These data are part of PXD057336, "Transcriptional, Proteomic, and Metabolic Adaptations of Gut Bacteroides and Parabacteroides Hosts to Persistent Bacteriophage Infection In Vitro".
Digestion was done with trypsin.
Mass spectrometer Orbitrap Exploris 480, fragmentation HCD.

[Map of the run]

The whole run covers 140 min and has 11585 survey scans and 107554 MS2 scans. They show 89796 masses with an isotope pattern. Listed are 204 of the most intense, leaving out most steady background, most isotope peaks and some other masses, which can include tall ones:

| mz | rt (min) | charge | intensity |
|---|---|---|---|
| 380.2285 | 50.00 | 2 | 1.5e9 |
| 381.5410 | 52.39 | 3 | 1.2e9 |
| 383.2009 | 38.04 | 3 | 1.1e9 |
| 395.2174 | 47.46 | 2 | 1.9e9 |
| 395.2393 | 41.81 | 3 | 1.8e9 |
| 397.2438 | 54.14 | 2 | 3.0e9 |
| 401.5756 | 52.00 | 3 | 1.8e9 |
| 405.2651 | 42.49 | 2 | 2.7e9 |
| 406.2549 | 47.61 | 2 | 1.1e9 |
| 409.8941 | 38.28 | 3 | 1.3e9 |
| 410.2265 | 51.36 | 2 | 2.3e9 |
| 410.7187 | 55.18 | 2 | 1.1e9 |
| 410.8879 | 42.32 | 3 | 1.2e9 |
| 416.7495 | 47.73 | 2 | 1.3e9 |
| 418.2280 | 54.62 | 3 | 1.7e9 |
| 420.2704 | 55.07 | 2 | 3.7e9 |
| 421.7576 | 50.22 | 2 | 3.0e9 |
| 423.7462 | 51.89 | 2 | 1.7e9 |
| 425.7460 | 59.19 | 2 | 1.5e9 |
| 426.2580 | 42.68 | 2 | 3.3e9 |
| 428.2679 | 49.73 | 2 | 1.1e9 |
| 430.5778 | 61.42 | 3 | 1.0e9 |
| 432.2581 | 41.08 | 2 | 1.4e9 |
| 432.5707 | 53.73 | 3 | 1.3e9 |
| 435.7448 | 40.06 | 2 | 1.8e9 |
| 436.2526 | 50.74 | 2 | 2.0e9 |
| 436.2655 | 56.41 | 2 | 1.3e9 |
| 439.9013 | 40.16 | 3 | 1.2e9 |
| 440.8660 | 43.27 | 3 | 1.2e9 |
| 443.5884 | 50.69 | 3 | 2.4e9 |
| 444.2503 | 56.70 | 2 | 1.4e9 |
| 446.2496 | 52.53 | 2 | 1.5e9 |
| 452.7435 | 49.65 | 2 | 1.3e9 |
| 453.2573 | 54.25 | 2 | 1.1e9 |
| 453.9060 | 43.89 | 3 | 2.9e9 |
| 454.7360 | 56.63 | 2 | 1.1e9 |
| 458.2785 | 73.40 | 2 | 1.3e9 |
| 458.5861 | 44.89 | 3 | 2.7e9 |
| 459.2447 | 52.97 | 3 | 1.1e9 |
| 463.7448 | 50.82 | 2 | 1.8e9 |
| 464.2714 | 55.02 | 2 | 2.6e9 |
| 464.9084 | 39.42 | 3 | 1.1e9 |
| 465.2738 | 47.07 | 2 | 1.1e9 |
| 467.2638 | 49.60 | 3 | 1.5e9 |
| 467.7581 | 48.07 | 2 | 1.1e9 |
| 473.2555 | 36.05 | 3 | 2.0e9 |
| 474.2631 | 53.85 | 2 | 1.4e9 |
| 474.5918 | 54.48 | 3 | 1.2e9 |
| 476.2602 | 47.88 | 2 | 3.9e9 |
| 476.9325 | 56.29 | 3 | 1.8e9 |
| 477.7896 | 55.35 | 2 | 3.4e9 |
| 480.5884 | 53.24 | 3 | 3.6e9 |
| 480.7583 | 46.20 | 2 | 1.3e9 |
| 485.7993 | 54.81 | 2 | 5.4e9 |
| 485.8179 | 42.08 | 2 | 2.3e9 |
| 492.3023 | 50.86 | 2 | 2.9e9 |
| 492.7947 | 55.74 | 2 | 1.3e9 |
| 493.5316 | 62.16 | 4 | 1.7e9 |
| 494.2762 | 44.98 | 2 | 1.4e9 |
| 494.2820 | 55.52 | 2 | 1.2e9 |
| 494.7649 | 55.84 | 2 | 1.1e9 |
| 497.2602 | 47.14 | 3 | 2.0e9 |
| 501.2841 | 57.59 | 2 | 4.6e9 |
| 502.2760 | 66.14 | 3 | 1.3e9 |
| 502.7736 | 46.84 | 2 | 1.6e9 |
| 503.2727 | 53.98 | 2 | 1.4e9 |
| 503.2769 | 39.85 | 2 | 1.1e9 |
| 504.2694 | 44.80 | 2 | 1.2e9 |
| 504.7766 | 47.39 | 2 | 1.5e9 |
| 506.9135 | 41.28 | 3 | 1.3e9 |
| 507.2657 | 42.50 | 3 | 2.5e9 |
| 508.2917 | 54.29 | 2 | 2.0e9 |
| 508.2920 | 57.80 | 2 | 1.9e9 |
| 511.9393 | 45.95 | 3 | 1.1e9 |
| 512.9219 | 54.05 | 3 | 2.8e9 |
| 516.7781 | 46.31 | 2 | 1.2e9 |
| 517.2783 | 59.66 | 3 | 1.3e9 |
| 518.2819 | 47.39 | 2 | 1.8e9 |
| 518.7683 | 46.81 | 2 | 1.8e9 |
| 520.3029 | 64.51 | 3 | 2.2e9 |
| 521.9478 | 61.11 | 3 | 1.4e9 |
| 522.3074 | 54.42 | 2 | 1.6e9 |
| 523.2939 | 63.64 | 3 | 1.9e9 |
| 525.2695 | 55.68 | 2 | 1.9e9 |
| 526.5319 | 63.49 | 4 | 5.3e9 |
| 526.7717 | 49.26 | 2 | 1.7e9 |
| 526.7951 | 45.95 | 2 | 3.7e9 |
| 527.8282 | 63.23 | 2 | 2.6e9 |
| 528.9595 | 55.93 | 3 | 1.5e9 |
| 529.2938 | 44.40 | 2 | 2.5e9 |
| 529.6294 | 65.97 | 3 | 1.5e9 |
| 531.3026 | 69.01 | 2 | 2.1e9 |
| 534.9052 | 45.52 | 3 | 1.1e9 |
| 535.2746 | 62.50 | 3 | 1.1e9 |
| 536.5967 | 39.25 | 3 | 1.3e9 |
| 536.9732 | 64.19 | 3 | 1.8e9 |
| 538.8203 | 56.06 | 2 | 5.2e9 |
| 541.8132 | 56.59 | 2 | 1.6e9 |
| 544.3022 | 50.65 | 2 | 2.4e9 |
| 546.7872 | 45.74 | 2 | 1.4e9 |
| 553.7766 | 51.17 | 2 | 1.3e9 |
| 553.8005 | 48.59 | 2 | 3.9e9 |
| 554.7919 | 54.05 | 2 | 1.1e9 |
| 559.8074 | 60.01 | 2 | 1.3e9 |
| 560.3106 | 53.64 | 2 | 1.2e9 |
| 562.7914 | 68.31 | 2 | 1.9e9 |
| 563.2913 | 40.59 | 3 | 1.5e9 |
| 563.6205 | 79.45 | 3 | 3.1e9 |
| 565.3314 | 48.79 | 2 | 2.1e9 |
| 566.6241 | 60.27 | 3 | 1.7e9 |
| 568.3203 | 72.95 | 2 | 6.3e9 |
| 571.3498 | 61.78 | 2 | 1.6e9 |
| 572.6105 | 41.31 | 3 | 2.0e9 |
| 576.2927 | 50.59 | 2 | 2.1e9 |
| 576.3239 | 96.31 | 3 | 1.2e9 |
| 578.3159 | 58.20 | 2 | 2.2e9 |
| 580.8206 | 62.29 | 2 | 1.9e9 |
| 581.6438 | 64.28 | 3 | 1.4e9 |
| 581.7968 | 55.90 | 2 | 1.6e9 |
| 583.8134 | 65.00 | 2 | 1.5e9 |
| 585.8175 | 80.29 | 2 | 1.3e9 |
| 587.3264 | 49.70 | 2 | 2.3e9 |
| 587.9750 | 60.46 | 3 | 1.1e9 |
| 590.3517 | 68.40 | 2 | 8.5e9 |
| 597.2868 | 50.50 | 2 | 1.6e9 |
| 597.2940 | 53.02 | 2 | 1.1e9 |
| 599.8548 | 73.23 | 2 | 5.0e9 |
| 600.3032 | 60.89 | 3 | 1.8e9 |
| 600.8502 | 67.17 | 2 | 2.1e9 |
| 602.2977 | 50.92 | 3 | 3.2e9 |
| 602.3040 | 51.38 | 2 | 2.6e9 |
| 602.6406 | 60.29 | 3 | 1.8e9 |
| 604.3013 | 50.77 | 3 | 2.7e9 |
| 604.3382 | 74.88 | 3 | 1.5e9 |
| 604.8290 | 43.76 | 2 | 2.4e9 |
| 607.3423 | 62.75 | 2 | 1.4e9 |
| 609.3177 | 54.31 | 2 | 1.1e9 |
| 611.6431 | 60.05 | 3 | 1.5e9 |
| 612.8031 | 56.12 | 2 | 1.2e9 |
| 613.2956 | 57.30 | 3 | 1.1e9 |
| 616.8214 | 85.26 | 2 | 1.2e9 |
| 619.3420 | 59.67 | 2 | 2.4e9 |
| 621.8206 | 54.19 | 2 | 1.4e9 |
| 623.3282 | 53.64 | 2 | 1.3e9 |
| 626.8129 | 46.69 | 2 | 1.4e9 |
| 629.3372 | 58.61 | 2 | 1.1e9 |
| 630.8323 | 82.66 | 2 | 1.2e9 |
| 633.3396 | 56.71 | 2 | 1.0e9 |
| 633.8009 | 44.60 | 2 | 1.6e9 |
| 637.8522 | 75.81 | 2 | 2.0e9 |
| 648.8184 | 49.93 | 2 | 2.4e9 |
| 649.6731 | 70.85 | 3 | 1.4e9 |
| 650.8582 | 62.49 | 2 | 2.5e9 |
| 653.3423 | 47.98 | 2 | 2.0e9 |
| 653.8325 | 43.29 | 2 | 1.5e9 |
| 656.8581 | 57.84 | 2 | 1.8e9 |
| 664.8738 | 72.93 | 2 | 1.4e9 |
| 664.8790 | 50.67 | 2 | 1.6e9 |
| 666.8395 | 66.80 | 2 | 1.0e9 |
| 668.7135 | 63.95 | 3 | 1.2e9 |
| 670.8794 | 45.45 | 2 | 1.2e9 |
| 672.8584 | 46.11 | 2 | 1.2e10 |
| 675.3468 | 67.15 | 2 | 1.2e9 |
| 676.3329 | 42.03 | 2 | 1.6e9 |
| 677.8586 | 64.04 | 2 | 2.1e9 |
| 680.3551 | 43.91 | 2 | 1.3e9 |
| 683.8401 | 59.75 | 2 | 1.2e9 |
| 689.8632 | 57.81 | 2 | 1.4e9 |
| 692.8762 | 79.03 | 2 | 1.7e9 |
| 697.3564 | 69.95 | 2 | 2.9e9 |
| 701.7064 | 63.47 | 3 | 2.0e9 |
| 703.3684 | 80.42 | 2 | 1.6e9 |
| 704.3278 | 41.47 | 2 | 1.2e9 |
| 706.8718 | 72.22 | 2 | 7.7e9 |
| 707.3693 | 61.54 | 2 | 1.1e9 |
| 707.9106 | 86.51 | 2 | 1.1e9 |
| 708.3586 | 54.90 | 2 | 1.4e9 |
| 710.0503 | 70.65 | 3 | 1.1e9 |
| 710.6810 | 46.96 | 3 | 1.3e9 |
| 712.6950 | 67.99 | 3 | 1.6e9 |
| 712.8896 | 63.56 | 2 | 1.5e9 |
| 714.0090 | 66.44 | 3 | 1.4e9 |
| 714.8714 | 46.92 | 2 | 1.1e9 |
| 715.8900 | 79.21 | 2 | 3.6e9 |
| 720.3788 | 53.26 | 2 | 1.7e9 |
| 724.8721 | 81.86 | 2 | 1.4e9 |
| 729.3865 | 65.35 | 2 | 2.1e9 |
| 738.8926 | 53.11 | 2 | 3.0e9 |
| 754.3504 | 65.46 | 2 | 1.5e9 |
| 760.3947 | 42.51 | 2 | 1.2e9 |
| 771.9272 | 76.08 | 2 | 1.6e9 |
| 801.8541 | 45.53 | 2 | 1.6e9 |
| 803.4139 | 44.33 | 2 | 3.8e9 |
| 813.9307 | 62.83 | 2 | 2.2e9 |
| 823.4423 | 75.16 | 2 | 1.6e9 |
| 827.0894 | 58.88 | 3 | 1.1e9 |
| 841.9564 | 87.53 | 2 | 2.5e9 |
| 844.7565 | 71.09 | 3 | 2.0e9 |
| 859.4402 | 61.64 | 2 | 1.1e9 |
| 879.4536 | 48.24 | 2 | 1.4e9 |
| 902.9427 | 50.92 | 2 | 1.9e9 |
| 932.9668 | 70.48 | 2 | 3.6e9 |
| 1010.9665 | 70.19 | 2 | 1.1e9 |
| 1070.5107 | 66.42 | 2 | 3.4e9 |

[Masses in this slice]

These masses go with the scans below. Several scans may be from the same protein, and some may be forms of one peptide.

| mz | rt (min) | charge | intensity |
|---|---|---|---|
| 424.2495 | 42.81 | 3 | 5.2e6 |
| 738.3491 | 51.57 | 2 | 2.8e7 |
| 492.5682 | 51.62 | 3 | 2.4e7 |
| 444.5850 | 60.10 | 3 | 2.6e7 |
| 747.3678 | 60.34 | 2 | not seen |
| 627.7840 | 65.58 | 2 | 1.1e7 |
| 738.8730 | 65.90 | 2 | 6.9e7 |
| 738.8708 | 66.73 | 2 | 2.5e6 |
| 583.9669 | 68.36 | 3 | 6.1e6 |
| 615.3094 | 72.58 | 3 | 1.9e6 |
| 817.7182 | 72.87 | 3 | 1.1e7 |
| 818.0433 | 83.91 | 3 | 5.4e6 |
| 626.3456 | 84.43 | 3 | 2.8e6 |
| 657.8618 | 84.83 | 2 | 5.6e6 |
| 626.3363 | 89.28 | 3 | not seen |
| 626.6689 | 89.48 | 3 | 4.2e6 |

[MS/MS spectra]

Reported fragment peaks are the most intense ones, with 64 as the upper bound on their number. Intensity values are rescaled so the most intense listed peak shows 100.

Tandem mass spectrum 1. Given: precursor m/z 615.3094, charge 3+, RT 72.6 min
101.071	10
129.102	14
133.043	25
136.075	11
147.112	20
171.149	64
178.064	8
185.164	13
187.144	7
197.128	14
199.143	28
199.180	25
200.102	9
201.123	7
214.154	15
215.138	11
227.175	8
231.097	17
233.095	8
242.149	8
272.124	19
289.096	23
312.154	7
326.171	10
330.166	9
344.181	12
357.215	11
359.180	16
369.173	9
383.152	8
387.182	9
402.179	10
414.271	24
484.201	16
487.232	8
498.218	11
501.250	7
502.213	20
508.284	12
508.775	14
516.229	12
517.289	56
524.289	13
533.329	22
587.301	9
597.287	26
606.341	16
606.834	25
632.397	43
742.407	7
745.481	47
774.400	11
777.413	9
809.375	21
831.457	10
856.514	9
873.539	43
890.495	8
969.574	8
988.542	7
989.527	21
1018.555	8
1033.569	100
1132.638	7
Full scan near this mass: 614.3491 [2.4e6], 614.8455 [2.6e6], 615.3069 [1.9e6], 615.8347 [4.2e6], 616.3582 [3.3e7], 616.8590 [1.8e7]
Rank 1: IIASDIYKEYMASPDK (confidence 60%)
Fragment matches: y_1+ at 147.11 | y_14++ at 809.38 | b_2+ at 227.18 | y_1-H2O+ at 129.10 | a_2+ at 199.18 | imm(Y) at 136.08

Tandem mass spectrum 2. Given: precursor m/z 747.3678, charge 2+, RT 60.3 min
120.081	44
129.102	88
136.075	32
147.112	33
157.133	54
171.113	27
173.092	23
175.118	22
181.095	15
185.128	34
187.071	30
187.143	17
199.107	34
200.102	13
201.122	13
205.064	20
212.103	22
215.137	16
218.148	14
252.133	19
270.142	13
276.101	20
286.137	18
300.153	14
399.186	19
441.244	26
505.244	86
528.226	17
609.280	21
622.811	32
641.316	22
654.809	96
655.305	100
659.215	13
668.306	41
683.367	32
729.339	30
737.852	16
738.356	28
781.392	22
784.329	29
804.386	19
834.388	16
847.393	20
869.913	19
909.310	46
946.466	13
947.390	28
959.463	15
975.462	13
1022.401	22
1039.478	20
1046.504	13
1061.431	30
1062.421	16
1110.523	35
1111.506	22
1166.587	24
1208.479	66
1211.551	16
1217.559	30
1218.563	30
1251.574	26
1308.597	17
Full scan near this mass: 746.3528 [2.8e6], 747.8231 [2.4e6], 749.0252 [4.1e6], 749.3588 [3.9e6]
Rank 1: LAPTAEELYPNM[Oxidation]K via the M+1 peak (confidence 95%)
Fragment matches: y_1+ at 147.11 | y_4+ at 505.24 | y_5+ at 668.31 | y_6+ at 781.39 | y_8+ at 1039.48 | y_9+ at 1110.52 | y_10+ at 1211.55 | y_11+ at 1308.60 | y_11++ at 654.81 | b_2+ at 185.13 | y_1-H2O+ at 129.10 | y_4-CH4SO+ at 441.24 | y_11-CH4SO++ at 622.81 | a_2+ at 157.13 | parent-H2O++ at 737.85 | parent-NH3++ at 738.36 | APT-H2O internal at 252.13 | APT internal at 270.14 | PTAE internal at 399.19 | PTAEE internal at 528.23 | PTAEEL internal at 641.32 | imm(Y) at 136.08 | y_11++ 13C at 655.31

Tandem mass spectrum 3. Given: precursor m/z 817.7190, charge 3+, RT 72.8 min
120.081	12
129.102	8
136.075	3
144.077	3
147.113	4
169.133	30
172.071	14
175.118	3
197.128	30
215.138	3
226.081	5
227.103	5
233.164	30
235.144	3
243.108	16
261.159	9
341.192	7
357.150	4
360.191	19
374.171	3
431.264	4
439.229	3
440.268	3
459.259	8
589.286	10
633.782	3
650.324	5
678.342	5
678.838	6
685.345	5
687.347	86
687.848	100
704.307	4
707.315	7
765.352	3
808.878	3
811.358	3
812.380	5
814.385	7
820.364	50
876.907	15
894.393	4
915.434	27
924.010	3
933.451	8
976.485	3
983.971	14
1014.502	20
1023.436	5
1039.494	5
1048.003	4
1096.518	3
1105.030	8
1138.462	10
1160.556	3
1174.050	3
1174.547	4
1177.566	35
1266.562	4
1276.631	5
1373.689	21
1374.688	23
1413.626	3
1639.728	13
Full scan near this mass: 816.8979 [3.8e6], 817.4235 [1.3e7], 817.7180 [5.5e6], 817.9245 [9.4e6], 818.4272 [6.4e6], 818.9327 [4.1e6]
Rank 1: NGANQTLLPEFKDEEDQEFAR (confidence 99%)
Fragment matches: y_1+ at 175.12 | y_5+ at 650.32 | y_6+ at 765.35 | y_7+ at 894.39 | y_8+ at 1023.44 | y_9+ at 1138.46 | y_10+ at 1266.56 | y_10++ at 633.78 | y_11+ at 1413.63 | y_11++ at 707.32 | y_13+ at 1639.73 | y_13++ at 820.36 | y_14++ at 876.91 | y_15++ at 933.45 | y_16++ at 983.97 | y_17++ at 1048.00 | y_18++ at 1105.03 | b_2+ at 172.07 | b_3+ at 243.11 | b_4+ at 357.15 | y_6-H2O++ at 374.17 | y_13-H2O++ at 811.36 | y_17-NH3++ at 1039.49 | y_18-NH3++ at 1096.52 | b_3-NH3+ at 226.08 | a_2+ at 144.08 | imm(F) at 120.08
Likely interfering peptide: FIPVYVTENMVGHK (2+), giving y_1+ at 147.11 | b_2+ at 261.16 | y_3+ at 341.19 | y_6+ at 685.35 | y_7+ at 814.39 | y_8+ at 915.43 | y_9+ at 1014.50 | y_10+ at 1177.57 | y_11+ at 1276.63 | y_12+ at 1373.69

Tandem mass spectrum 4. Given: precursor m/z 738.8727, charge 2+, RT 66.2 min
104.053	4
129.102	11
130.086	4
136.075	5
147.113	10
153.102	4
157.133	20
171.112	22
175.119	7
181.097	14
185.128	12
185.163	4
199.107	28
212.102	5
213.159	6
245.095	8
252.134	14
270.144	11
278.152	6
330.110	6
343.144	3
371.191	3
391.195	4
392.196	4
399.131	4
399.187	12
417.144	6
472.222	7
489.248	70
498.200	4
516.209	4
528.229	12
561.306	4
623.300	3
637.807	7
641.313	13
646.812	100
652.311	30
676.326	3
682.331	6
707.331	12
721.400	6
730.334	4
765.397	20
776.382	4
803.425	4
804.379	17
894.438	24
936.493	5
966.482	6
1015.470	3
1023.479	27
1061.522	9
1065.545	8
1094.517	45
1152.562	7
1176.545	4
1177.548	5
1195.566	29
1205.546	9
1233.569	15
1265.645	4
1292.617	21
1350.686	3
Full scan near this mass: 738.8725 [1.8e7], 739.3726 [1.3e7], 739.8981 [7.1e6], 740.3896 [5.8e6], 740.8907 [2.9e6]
Rank 1: LAPTAEELYPNMK (confidence 99%)
Fragment matches: y_1+ at 147.11 | y_2+ at 278.15 | y_3+ at 392.20 | y_4+ at 489.25 | y_5+ at 652.31 | y_6+ at 765.40 | y_7+ at 894.44 | y_8+ at 1023.48 | y_9+ at 1094.52 | y_10+ at 1195.57 | y_11+ at 1292.62 | y_11++ at 646.81 | y_12++ at 682.33 | b_2+ at 185.13 | y_1-H2O+ at 129.10 | y_1-NH3+ at 130.09 | y_4-NH3+ at 472.22 | y_10-H2O+ at 1177.55 | y_11-H2O++ at 637.81 | a_2+ at 157.13 | PT-CO internal at 171.11 | PT-H2O internal at 181.10 | PT internal at 199.11 | PN internal at 212.10 | APT-H2O internal at 252.13 | APT internal at 270.14 | PNM internal at 343.14 | PTAE internal at 399.19 | PTAEE internal at 528.23 | PTAEEL internal at 641.31 | imm(M) at 104.05 | imm(Y) at 136.08

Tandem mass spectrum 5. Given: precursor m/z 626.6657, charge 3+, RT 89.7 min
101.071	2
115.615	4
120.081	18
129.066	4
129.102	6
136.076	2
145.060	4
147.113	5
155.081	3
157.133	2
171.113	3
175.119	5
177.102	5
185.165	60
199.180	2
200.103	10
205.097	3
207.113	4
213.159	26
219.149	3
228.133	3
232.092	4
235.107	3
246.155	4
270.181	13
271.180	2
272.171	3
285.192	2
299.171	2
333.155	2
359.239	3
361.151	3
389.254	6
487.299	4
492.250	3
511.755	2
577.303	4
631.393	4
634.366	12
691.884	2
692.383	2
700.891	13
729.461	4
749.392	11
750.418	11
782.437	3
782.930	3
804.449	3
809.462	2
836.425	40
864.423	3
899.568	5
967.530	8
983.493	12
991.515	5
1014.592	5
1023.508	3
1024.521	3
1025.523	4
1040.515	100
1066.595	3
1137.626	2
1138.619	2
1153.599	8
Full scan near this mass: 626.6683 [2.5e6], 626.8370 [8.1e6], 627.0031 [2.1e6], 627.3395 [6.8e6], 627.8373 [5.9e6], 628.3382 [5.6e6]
Rank 1: SGSFVN[Deamidated]GTLDGIVNQLKK (confidence 85%)
Fragment matches: y_1+ at 147.11 | y_6+ at 729.46 | y_8+ at 899.57 | y_9+ at 1014.59 | y_13++ at 700.89 | y_14++ at 750.42 | b_2+ at 145.06 | b_3+ at 232.09 | y_1-H2O+ at 129.10 | y_12-H2O++ at 634.37 | y_13-H2O++ at 691.88 | y_13-NH3++ at 692.38 | b_4-H2O+ at 361.15 | imm(Q) at 101.07 | imm(F) at 120.08

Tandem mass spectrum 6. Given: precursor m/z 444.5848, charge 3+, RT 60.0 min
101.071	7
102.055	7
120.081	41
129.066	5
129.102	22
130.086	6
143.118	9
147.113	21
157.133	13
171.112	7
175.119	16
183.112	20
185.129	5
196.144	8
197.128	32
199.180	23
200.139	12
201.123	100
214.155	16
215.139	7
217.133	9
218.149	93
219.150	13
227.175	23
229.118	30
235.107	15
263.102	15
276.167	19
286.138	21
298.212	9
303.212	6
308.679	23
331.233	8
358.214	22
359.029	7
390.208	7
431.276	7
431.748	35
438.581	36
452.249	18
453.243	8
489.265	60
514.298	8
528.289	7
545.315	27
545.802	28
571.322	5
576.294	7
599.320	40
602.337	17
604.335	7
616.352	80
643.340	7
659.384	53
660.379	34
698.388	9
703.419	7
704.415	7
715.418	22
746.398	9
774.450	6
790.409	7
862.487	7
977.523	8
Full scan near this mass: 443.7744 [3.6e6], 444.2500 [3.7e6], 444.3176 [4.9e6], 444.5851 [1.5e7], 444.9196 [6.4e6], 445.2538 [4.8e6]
Rank 1: QLLDFVANQKR (confidence 99%)
Fragment matches: y_1+ at 175.12 | y_2+ at 303.21 | y_3+ at 431.28 | y_4+ at 545.32 | y_5+ at 616.35 | y_5++ at 308.68 | y_6+ at 715.42 | y_6++ at 358.21 | y_7+ at 862.49 | y_7++ at 431.75 | y_8+ at 977.52 | y_8++ at 489.27 | y_9++ at 545.80 | y_4-NH3+ at 528.29 | b_4-H2O+ at 452.25 | b_5-H2O+ at 599.32 | b_6-H2O+ at 698.39 | a_1+ at 101.07 | a_2+ at 214.16 | parent-H2O+++ at 438.58 | VA-CO internal at 143.12 | VA internal at 171.11 | LL-CO internal at 199.18 | LD-CO internal at 201.12 | LL internal at 227.18 | LD internal at 229.12 | DF-CO internal at 235.11 | DF internal at 263.10 | imm(F) at 120.08

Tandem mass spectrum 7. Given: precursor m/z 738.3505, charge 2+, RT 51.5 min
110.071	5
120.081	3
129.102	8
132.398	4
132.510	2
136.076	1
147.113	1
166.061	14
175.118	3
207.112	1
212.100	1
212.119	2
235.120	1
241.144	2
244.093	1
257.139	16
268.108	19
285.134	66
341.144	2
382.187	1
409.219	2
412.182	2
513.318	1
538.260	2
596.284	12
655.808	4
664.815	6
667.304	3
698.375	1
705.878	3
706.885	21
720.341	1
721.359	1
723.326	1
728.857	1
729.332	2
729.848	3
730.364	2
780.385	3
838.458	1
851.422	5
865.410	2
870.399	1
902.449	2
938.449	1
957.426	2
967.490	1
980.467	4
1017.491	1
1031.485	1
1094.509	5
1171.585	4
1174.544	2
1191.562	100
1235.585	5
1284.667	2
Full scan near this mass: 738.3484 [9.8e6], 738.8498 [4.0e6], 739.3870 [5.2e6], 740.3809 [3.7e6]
Rank 1: FHPNEAIEEAYR (confidence 99%)
Fragment matches: y_1+ at 175.12 | y_3+ at 409.22 | y_4+ at 538.26 | y_5+ at 667.30 | y_6+ at 780.39 | y_7+ at 851.42 | y_8+ at 980.47 | y_9+ at 1094.51 | y_10+ at 1191.56 | y_10++ at 596.28 | y_11++ at 664.82 | b_2+ at 285.13 | b_3+ at 382.19 | y_10-NH3+ at 1174.54 | y_11-H2O++ at 655.81 | a_2+ at 257.14 | HP internal at 235.12 | NE internal at 244.09 | PNE internal at 341.14 | PNEA internal at 412.18 | imm(H) at 110.07 | imm(F) at 120.08 | imm(Y) at 136.08

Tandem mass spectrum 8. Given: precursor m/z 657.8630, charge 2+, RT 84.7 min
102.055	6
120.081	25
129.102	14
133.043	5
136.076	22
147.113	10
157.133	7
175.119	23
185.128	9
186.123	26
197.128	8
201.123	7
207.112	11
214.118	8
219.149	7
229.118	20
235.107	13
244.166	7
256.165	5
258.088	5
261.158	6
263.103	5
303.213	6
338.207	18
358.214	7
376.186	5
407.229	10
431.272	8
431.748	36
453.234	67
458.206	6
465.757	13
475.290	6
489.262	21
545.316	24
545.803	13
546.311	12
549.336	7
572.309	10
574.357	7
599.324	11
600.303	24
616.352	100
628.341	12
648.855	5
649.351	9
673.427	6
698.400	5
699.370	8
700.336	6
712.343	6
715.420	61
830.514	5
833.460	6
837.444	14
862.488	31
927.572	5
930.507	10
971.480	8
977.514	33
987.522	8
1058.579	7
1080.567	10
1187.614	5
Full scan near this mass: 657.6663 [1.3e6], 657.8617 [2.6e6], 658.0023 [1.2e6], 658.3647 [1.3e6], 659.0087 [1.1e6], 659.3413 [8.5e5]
Relative to scan 6, this peptide measures about 17.02 Da lighter. Shared peaks include that scan's y_5+, y_6+, y_6++, y_7+, y_7++, y_8+, y_8++ and y_9++.
Rank 1: [Gln->pyro-Glu]-QLLDFVANQKR (confidence 99%)
Fragment matches: y_1+ at 175.12 | y_2+ at 303.21 | y_3+ at 431.27 | y_4+ at 545.32 | y_5+ at 616.35 | y_6+ at 715.42 | y_6++ at 358.21 | y_7+ at 862.49 | y_7++ at 431.75 | y_8+ at 977.51 | y_8++ at 489.26 | y_9++ at 545.80 | b_3+ at 338.21 | b_4+ at 453.23 | b_5+ at 600.30 | b_6+ at 699.37 | y_5-NH3+ at 599.32 | y_6-NH3+ at 698.40 | b_2-H2O+ at 207.11 | a_2+ at 197.13 | a_5+ at 572.31 | parent-H2O++ at 648.86 | parent-NH3++ at 649.35 | LD-CO internal at 201.12 | LD internal at 229.12 | DF-CO internal at 235.11 | DF internal at 263.10 | LDF internal at 376.19 | imm(F) at 120.08
Likely interfering peptide: NVPC[Carbamidomethyl]TVIEAGPC[Carbamidomethyl]VVTQVK (3+), giving y_1+ at 147.11 | b_2+ at 214.12 | y_4+ at 475.29 | y_5+ at 574.36 | y_6+ at 673.43 | y_8+ at 930.51 | y_9+ at 987.52 | y_11+ at 1187.61

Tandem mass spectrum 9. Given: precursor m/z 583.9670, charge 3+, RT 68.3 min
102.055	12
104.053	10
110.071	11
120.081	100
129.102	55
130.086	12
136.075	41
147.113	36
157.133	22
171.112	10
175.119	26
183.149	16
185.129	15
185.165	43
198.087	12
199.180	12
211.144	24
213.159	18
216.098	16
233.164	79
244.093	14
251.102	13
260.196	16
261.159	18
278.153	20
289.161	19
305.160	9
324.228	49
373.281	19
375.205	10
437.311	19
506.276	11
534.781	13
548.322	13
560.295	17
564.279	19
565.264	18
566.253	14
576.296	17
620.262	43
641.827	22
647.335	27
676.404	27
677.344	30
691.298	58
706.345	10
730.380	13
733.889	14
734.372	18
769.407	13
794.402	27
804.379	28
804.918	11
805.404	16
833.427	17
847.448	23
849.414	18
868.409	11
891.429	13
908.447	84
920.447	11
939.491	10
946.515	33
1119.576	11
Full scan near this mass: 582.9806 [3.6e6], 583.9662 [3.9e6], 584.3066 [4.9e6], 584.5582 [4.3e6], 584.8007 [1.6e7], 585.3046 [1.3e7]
Rank 1: ISPHLPMAVIASEDNR (confidence 90%)
Fragment matches: y_1+ at 175.12 | y_2+ at 289.16 | y_5+ at 620.26 | y_6+ at 691.30 | y_7+ at 804.38 | b_5+ at 548.32 | b_8+ at 847.45 | b_9+ at 946.52 | imm(E) at 102.06 | imm(M) at 104.05 | imm(H) at 110.07
Likely interfering peptide: FINFADVQSK (2+), giving y_1+ at 147.11 | b_2+ at 261.16 | b_3+ at 375.21 | y_5+ at 576.30 | y_6+ at 647.34 | y_7+ at 794.40 | y_8+ at 908.45

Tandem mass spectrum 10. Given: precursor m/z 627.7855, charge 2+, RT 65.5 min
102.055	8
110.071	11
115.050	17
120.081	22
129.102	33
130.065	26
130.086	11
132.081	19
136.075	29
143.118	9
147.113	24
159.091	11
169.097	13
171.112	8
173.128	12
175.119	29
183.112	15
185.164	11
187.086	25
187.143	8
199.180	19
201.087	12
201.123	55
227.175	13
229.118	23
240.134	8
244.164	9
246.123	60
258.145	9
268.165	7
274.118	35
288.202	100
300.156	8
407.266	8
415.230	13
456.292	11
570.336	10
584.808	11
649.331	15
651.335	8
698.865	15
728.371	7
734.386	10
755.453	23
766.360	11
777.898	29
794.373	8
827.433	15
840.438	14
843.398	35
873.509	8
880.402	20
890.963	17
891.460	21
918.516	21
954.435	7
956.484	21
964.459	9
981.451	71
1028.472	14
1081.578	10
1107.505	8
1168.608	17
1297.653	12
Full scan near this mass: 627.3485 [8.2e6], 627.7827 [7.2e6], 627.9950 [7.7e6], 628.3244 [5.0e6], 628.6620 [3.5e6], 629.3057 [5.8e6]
Rank 1: SWTNDEDFIK (confidence 99%)
Fragment matches: y_1+ at 147.11 | y_3+ at 407.27 | y_5+ at 651.34 | y_6+ at 766.36 | y_7+ at 880.40 | y_8+ at 981.45 | b_2+ at 274.12 | y_1-H2O+ at 129.10 | y_1-NH3+ at 130.09 | a_2+ at 246.12 | imm(E) at 102.06 | imm(F) at 120.08 | imm(W) at 159.09
Likely interfering peptide: EVVSAVESYYGKNPIAR (3+), giving y_1+ at 175.12 | b_2+ at 229.12 | y_4+ at 456.29 | y_5+ at 570.34 | y_7+ at 755.45 | y_8+ at 918.52 | b_9+ at 964.46 | y_9+ at 1081.58 | y_10+ at 1168.61 | y_11+ at 1297.65

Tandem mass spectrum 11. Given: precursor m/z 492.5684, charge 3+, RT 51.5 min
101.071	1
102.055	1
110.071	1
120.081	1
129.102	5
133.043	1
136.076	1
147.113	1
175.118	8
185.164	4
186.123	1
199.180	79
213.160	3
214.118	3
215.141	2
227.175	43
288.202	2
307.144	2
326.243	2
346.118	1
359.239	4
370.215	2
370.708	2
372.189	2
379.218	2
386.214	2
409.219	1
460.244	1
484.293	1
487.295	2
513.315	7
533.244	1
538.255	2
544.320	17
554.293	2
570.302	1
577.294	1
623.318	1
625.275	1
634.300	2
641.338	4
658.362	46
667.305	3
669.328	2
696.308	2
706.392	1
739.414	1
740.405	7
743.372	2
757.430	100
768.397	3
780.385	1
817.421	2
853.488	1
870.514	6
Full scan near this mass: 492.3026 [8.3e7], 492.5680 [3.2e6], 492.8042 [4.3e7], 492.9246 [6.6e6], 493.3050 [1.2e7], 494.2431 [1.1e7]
The same neutral mass as scan 7, in a different charge state and at about the same time. Recurring here: scan 7's y_1+, y_3+, y_4+, y_5+ and y_6+.
Rank 1: FHPNEAIEEAYR (confidence 90%)
Fragment matches: y_1+ at 175.12 | y_3+ at 409.22 | y_4+ at 538.26 | y_5+ at 667.31 | y_6+ at 780.39 | b_5+ at 625.28 | b_6+ at 696.31 | imm(E) at 102.06 | imm(H) at 110.07 | imm(F) at 120.08 | imm(Y) at 136.08
Likely interfering peptide: LIVNGQAIR (2+), giving b_2+ at 227.18 | y_2+ at 288.20 | b_3+ at 326.24 | y_3+ at 359.24 | y_4+ at 487.30 | y_5+ at 544.32 | y_6+ at 658.36 | y_7+ at 757.43 | y_8+ at 870.51

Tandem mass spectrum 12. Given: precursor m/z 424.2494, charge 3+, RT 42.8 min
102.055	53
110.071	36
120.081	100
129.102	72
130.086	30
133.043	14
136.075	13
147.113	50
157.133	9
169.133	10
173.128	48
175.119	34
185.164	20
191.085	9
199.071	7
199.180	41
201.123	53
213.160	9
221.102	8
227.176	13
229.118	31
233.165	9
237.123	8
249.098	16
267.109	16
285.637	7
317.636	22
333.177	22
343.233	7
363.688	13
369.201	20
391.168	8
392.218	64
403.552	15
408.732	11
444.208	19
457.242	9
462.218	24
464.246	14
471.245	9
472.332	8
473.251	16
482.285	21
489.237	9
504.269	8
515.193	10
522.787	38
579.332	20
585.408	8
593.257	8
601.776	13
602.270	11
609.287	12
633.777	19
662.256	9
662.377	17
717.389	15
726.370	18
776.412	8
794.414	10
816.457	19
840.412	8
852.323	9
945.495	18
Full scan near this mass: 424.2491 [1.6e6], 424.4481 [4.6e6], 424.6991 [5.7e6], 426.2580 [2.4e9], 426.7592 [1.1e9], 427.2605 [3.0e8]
Rank 1: LLVEVNKQAEK (confidence 99%)
Fragment matches: y_1+ at 147.11 | y_6+ at 717.39 | y_7+ at 816.46 | y_7++ at 408.73 | y_8+ at 945.50 | y_8++ at 473.25 | y_9++ at 522.79 | y_10++ at 579.33 | b_2+ at 227.18 | y_1-H2O+ at 129.10 | y_1-NH3+ at 130.09 | y_4-H2O+ at 457.24 | y_8-H2O++ at 464.25 | a_2+ at 199.18 | imm(E) at 102.06
Likely interfering peptide: VESLC[Carbamidomethyl]EHNPM[Oxidation]LGHR (4+), giving y_1+ at 175.12 | b_2+ at 229.12 | y_3+ at 369.20 | y_4+ at 482.29 | y_6+ at 726.37 | y_7+ at 840.41

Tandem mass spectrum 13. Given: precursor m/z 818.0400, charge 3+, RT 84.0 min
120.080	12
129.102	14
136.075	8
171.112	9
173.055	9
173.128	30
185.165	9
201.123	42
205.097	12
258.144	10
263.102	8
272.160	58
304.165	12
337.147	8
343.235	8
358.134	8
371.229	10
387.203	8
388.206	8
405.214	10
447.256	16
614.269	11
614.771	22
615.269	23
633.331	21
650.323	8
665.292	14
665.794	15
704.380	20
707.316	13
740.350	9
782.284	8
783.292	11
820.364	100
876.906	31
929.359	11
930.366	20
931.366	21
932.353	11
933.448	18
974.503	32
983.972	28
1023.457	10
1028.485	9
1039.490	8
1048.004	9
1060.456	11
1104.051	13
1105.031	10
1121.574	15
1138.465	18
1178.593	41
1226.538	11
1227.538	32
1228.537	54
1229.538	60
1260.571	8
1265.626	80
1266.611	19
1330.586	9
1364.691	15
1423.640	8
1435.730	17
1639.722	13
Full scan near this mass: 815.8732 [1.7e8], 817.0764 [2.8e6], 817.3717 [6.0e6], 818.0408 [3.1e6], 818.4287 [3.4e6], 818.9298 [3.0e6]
Compared with scan 3, the neutral mass is about 0.96 Da heavier. Recurring here: that scan's y_11++, y_13+, y_13++, y_14++, y_15++, y_16++, y_17++ and y_18++.
Rank 1: N[Deamidated]GANQTLLPEFKDEEDQEFAR (confidence 95%)
Fragment matches: y_5+ at 650.32 | y_9+ at 1138.47 | y_11++ at 707.32 | y_13+ at 1639.72 | y_13++ at 820.36 | y_14++ at 876.91 | y_15++ at 933.45 | y_16++ at 983.97 | y_17++ at 1048.00 | y_18++ at 1105.03 | b_2+ at 173.06 | b_4+ at 358.13 | EFK-H2O internal at 387.20 | EFK internal at 405.21 | imm(F) at 120.08

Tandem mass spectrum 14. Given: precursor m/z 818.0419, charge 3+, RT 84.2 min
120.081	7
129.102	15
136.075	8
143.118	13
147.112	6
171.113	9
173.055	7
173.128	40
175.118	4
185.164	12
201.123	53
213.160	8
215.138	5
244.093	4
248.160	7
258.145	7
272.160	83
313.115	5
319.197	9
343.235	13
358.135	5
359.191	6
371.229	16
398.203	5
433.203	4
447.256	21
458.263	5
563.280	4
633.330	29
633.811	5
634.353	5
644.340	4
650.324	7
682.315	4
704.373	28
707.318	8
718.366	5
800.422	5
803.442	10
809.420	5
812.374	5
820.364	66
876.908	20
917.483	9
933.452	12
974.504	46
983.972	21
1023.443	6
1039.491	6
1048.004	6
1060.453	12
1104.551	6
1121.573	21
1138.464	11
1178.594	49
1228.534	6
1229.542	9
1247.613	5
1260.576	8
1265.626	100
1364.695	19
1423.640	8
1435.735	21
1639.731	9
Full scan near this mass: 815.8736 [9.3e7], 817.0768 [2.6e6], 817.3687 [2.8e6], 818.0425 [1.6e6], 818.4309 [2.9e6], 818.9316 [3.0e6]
Same precursor as scan 13 and at about the same time. Shared peaks include scan 13's y_9+, y_11++, y_13+, y_13++, y_14++, y_15++, y_16++ and y_17++.
Rank 1: N[Deamidated]GANQTLLPEFKDEEDQEFAR (confidence 95%)
Fragment matches: y_1+ at 175.12 | y_5+ at 650.32 | y_8+ at 1023.44 | y_9+ at 1138.46 | y_11++ at 707.32 | y_13+ at 1639.73 | y_13++ at 820.36 | y_14++ at 876.91 | y_15++ at 933.45 | y_16++ at 983.97 | y_17++ at 1048.00 | b_2+ at 173.06 | b_3+ at 244.09 | b_4+ at 358.14 | b_7-H2O+ at 682.32 | parent-NH3+++ at 812.37 | imm(F) at 120.08

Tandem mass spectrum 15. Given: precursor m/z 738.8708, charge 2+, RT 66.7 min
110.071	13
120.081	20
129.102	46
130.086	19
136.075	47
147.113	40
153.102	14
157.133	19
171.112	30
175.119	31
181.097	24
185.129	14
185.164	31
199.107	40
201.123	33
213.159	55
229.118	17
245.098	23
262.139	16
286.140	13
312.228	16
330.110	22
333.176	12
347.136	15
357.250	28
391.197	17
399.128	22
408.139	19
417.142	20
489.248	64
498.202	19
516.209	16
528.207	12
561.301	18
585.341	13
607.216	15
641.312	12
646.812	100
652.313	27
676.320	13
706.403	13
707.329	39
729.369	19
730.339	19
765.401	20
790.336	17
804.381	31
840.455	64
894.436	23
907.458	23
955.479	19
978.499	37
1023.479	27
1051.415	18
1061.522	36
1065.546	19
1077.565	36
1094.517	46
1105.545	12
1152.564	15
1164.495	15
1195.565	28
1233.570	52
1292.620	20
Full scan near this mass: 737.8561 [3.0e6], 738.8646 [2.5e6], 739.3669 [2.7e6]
Same precursor as scan 4. Recurring here: scan 4's y_5+, y_6+, y_7+, y_8+, y_9+, y_10+, y_11+ and y_11++.
Rank 1: LAPTAEELYPNMK (confidence 99%)
Fragment matches: y_1+ at 147.11 | y_4+ at 489.25 | y_5+ at 652.31 | y_6+ at 765.40 | y_7+ at 894.44 | y_8+ at 1023.48 | y_9+ at 1094.52 | y_10+ at 1195.57 | y_11+ at 1292.62 | y_11++ at 646.81 | b_2+ at 185.13 | y_1-H2O+ at 129.10 | y_1-NH3+ at 130.09 | a_2+ at 157.13 | PTAEEL internal at 641.31 | imm(Y) at 136.08

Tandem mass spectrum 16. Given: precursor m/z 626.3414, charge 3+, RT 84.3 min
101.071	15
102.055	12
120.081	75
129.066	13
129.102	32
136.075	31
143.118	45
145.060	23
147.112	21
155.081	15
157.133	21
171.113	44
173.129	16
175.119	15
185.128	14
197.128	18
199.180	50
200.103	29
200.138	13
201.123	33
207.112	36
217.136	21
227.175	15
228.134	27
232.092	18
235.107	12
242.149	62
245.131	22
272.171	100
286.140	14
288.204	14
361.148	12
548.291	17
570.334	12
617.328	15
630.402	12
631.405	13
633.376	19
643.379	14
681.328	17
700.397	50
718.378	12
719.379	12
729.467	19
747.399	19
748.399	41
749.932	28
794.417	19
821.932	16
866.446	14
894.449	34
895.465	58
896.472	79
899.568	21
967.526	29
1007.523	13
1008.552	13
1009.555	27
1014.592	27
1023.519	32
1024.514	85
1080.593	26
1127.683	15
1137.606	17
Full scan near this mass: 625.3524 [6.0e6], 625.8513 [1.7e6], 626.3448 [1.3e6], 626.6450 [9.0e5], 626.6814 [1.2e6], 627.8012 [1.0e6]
Compared with scan 5, the neutral mass is about 0.97 Da lighter. The peaks in common include scan 5's b_2+, b_3+, y_1+, y_6+, y_8+ and y_9+. Shifted by that mass, divided by the ion's charge: scan 5's y_13++ to 700.40, y_14++ to 749.93.
Rank 1: SGSFVNGTLDGIVNQLKK (confidence 99%)
Fragment matches: y_1+ at 147.11 | y_5+ at 630.40 | y_6+ at 729.47 | y_8+ at 899.57 | y_9+ at 1014.59 | y_10+ at 1127.68 | y_12++ at 643.38 | y_13++ at 700.40 | y_14++ at 749.93 | b_2+ at 145.06 | b_3+ at 232.09 | y_1-H2O+ at 129.10 | b_4-H2O+ at 361.15 | imm(Q) at 101.07 | imm(F) at 120.08
Likely interfering peptide: GIALFDTATAIR (2+), giving b_2+ at 171.11 | y_1+ at 175.12 | b_3+ at 242.15 | y_2+ at 288.20 | b_6+ at 617.33 | b_7+ at 718.38 | y_7+ at 747.40

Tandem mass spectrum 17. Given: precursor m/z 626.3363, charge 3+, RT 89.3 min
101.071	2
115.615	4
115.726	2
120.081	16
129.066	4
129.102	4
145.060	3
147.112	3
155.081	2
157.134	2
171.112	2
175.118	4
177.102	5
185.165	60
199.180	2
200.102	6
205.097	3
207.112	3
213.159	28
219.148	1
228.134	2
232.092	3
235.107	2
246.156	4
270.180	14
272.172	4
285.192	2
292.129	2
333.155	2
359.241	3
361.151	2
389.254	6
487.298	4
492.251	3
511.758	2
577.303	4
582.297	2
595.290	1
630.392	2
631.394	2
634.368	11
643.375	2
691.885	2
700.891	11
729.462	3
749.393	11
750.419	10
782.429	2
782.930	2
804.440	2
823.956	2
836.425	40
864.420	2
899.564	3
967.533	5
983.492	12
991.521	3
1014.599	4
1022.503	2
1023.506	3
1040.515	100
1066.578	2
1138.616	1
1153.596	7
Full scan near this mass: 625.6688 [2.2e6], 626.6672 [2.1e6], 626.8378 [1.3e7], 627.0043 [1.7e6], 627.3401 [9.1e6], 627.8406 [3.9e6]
Same precursor as scan 16, but 5 min later. The peaks in common include that scan's b_2+, b_3+, y_1+, y_5+, y_6+, y_8+, y_9+ and y_12++.
Rank 1: SGSFVNGTLDGIVNQLKK (confidence 90%)
Fragment matches: y_1+ at 147.11 | y_5+ at 630.39 | y_6+ at 729.46 | y_8+ at 899.56 | y_9+ at 1014.60 | y_12++ at 643.38 | b_2+ at 145.06 | b_3+ at 232.09 | y_1-H2O+ at 129.10 | y_12-H2O++ at 634.37 | y_13-NH3++ at 691.89 | b_4-H2O+ at 361.15 | imm(Q) at 101.07 | imm(F) at 120.08
Likely interfering peptide: VLGFSDFQIAR (2+), giving y_1+ at 175.12 | b_2+ at 213.16 | y_2+ at 246.16 | b_3+ at 270.18 | y_3+ at 359.24 | y_4+ at 487.30 | y_6+ at 749.39 | y_7+ at 836.43 | y_8+ at 983.49 | y_9+ at 1040.52 | y_10+ at 1153.60

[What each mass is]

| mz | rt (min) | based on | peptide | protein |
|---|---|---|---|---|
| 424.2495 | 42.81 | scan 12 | LLVEVNKQAEK | Pyridoxal phosphate homeostasis protein (A0A3E4I5L1) |
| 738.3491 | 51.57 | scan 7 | FHPNEAIEEAYR | Pyridoxal phosphate homeostasis protein (A0A3E4I5L1) |
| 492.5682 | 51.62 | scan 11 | FHPNEAIEEAYR | Pyridoxal phosphate homeostasis protein (A0A3E4I5L1) |
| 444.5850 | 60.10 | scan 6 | QLLDFVANQKR | NusB/RsmB/TIM44 domain-containing protein (A0A6N2XF11) |
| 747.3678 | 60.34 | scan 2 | LAPTAEELYPNM[Oxidation]K via the M+1 peak | NusB/RsmB/TIM44 domain-containing protein (A0A6N2XF11) |
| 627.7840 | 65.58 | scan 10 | SWTNDEDFIK | NusB/RsmB/TIM44 domain-containing protein (A0A6N2XF11) |
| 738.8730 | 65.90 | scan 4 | LAPTAEELYPNMK | NusB/RsmB/TIM44 domain-containing protein (A0A6N2XF11) |
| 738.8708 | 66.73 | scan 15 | LAPTAEELYPNMK | NusB/RsmB/TIM44 domain-containing protein (A0A6N2XF11) |
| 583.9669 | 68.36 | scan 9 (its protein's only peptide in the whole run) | ISPHLPMAVIASEDNR | mtgA (rests on one peptide) |
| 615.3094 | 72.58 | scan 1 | IIASDIYKEYMASPDK (uncertain) | NusB/RsmB/TIM44 domain-containing protein (A0A6N2XF11), if the peptide is right |
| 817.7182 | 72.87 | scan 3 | NGANQTLLPEFKDEEDQEFAR | NusB/RsmB/TIM44 domain-containing protein (A0A6N2XF11) |
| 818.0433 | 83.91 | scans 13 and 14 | N[Deamidated]GANQTLLPEFKDEEDQEFAR | NusB/RsmB/TIM44 domain-containing protein (A0A6N2XF11) |
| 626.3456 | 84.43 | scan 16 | SGSFVNGTLDGIVNQLKK | NusB/RsmB/TIM44 domain-containing protein (A0A6N2XF11) |
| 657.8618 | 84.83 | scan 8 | [Gln->pyro-Glu]-QLLDFVANQKR | NusB/RsmB/TIM44 domain-containing protein (A0A6N2XF11) |
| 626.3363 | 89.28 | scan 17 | SGSFVNGTLDGIVNQLKK | NusB/RsmB/TIM44 domain-containing protein (A0A6N2XF11) |
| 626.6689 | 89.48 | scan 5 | SGSFVN[Deamidated]GTLDGIVNQLKK | NusB/RsmB/TIM44 domain-containing protein (A0A6N2XF11) |

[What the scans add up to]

- Scans 2, 3, 4, 5, 6, 8, 10, 13, 14, 15, 16 and 17: 5 peptides of NusB/RsmB/TIM44 domain-containing protein (BILFYP9_04673, A0A6N2XF11, Bacteroides intestinalis). These scans cover residues 91-103, 118-138, 215-235 and 306-323 of its 330 residues. Scan 1 may belong here too.
- Scans 7, 11 and 12: 2 peptides of Pyridoxal phosphate homeostasis protein (DWX27_07795, A0A3E4I5L1, Bacteroides intestinalis). These scans cover residues 26-37 and 93-103 of its 222 residues.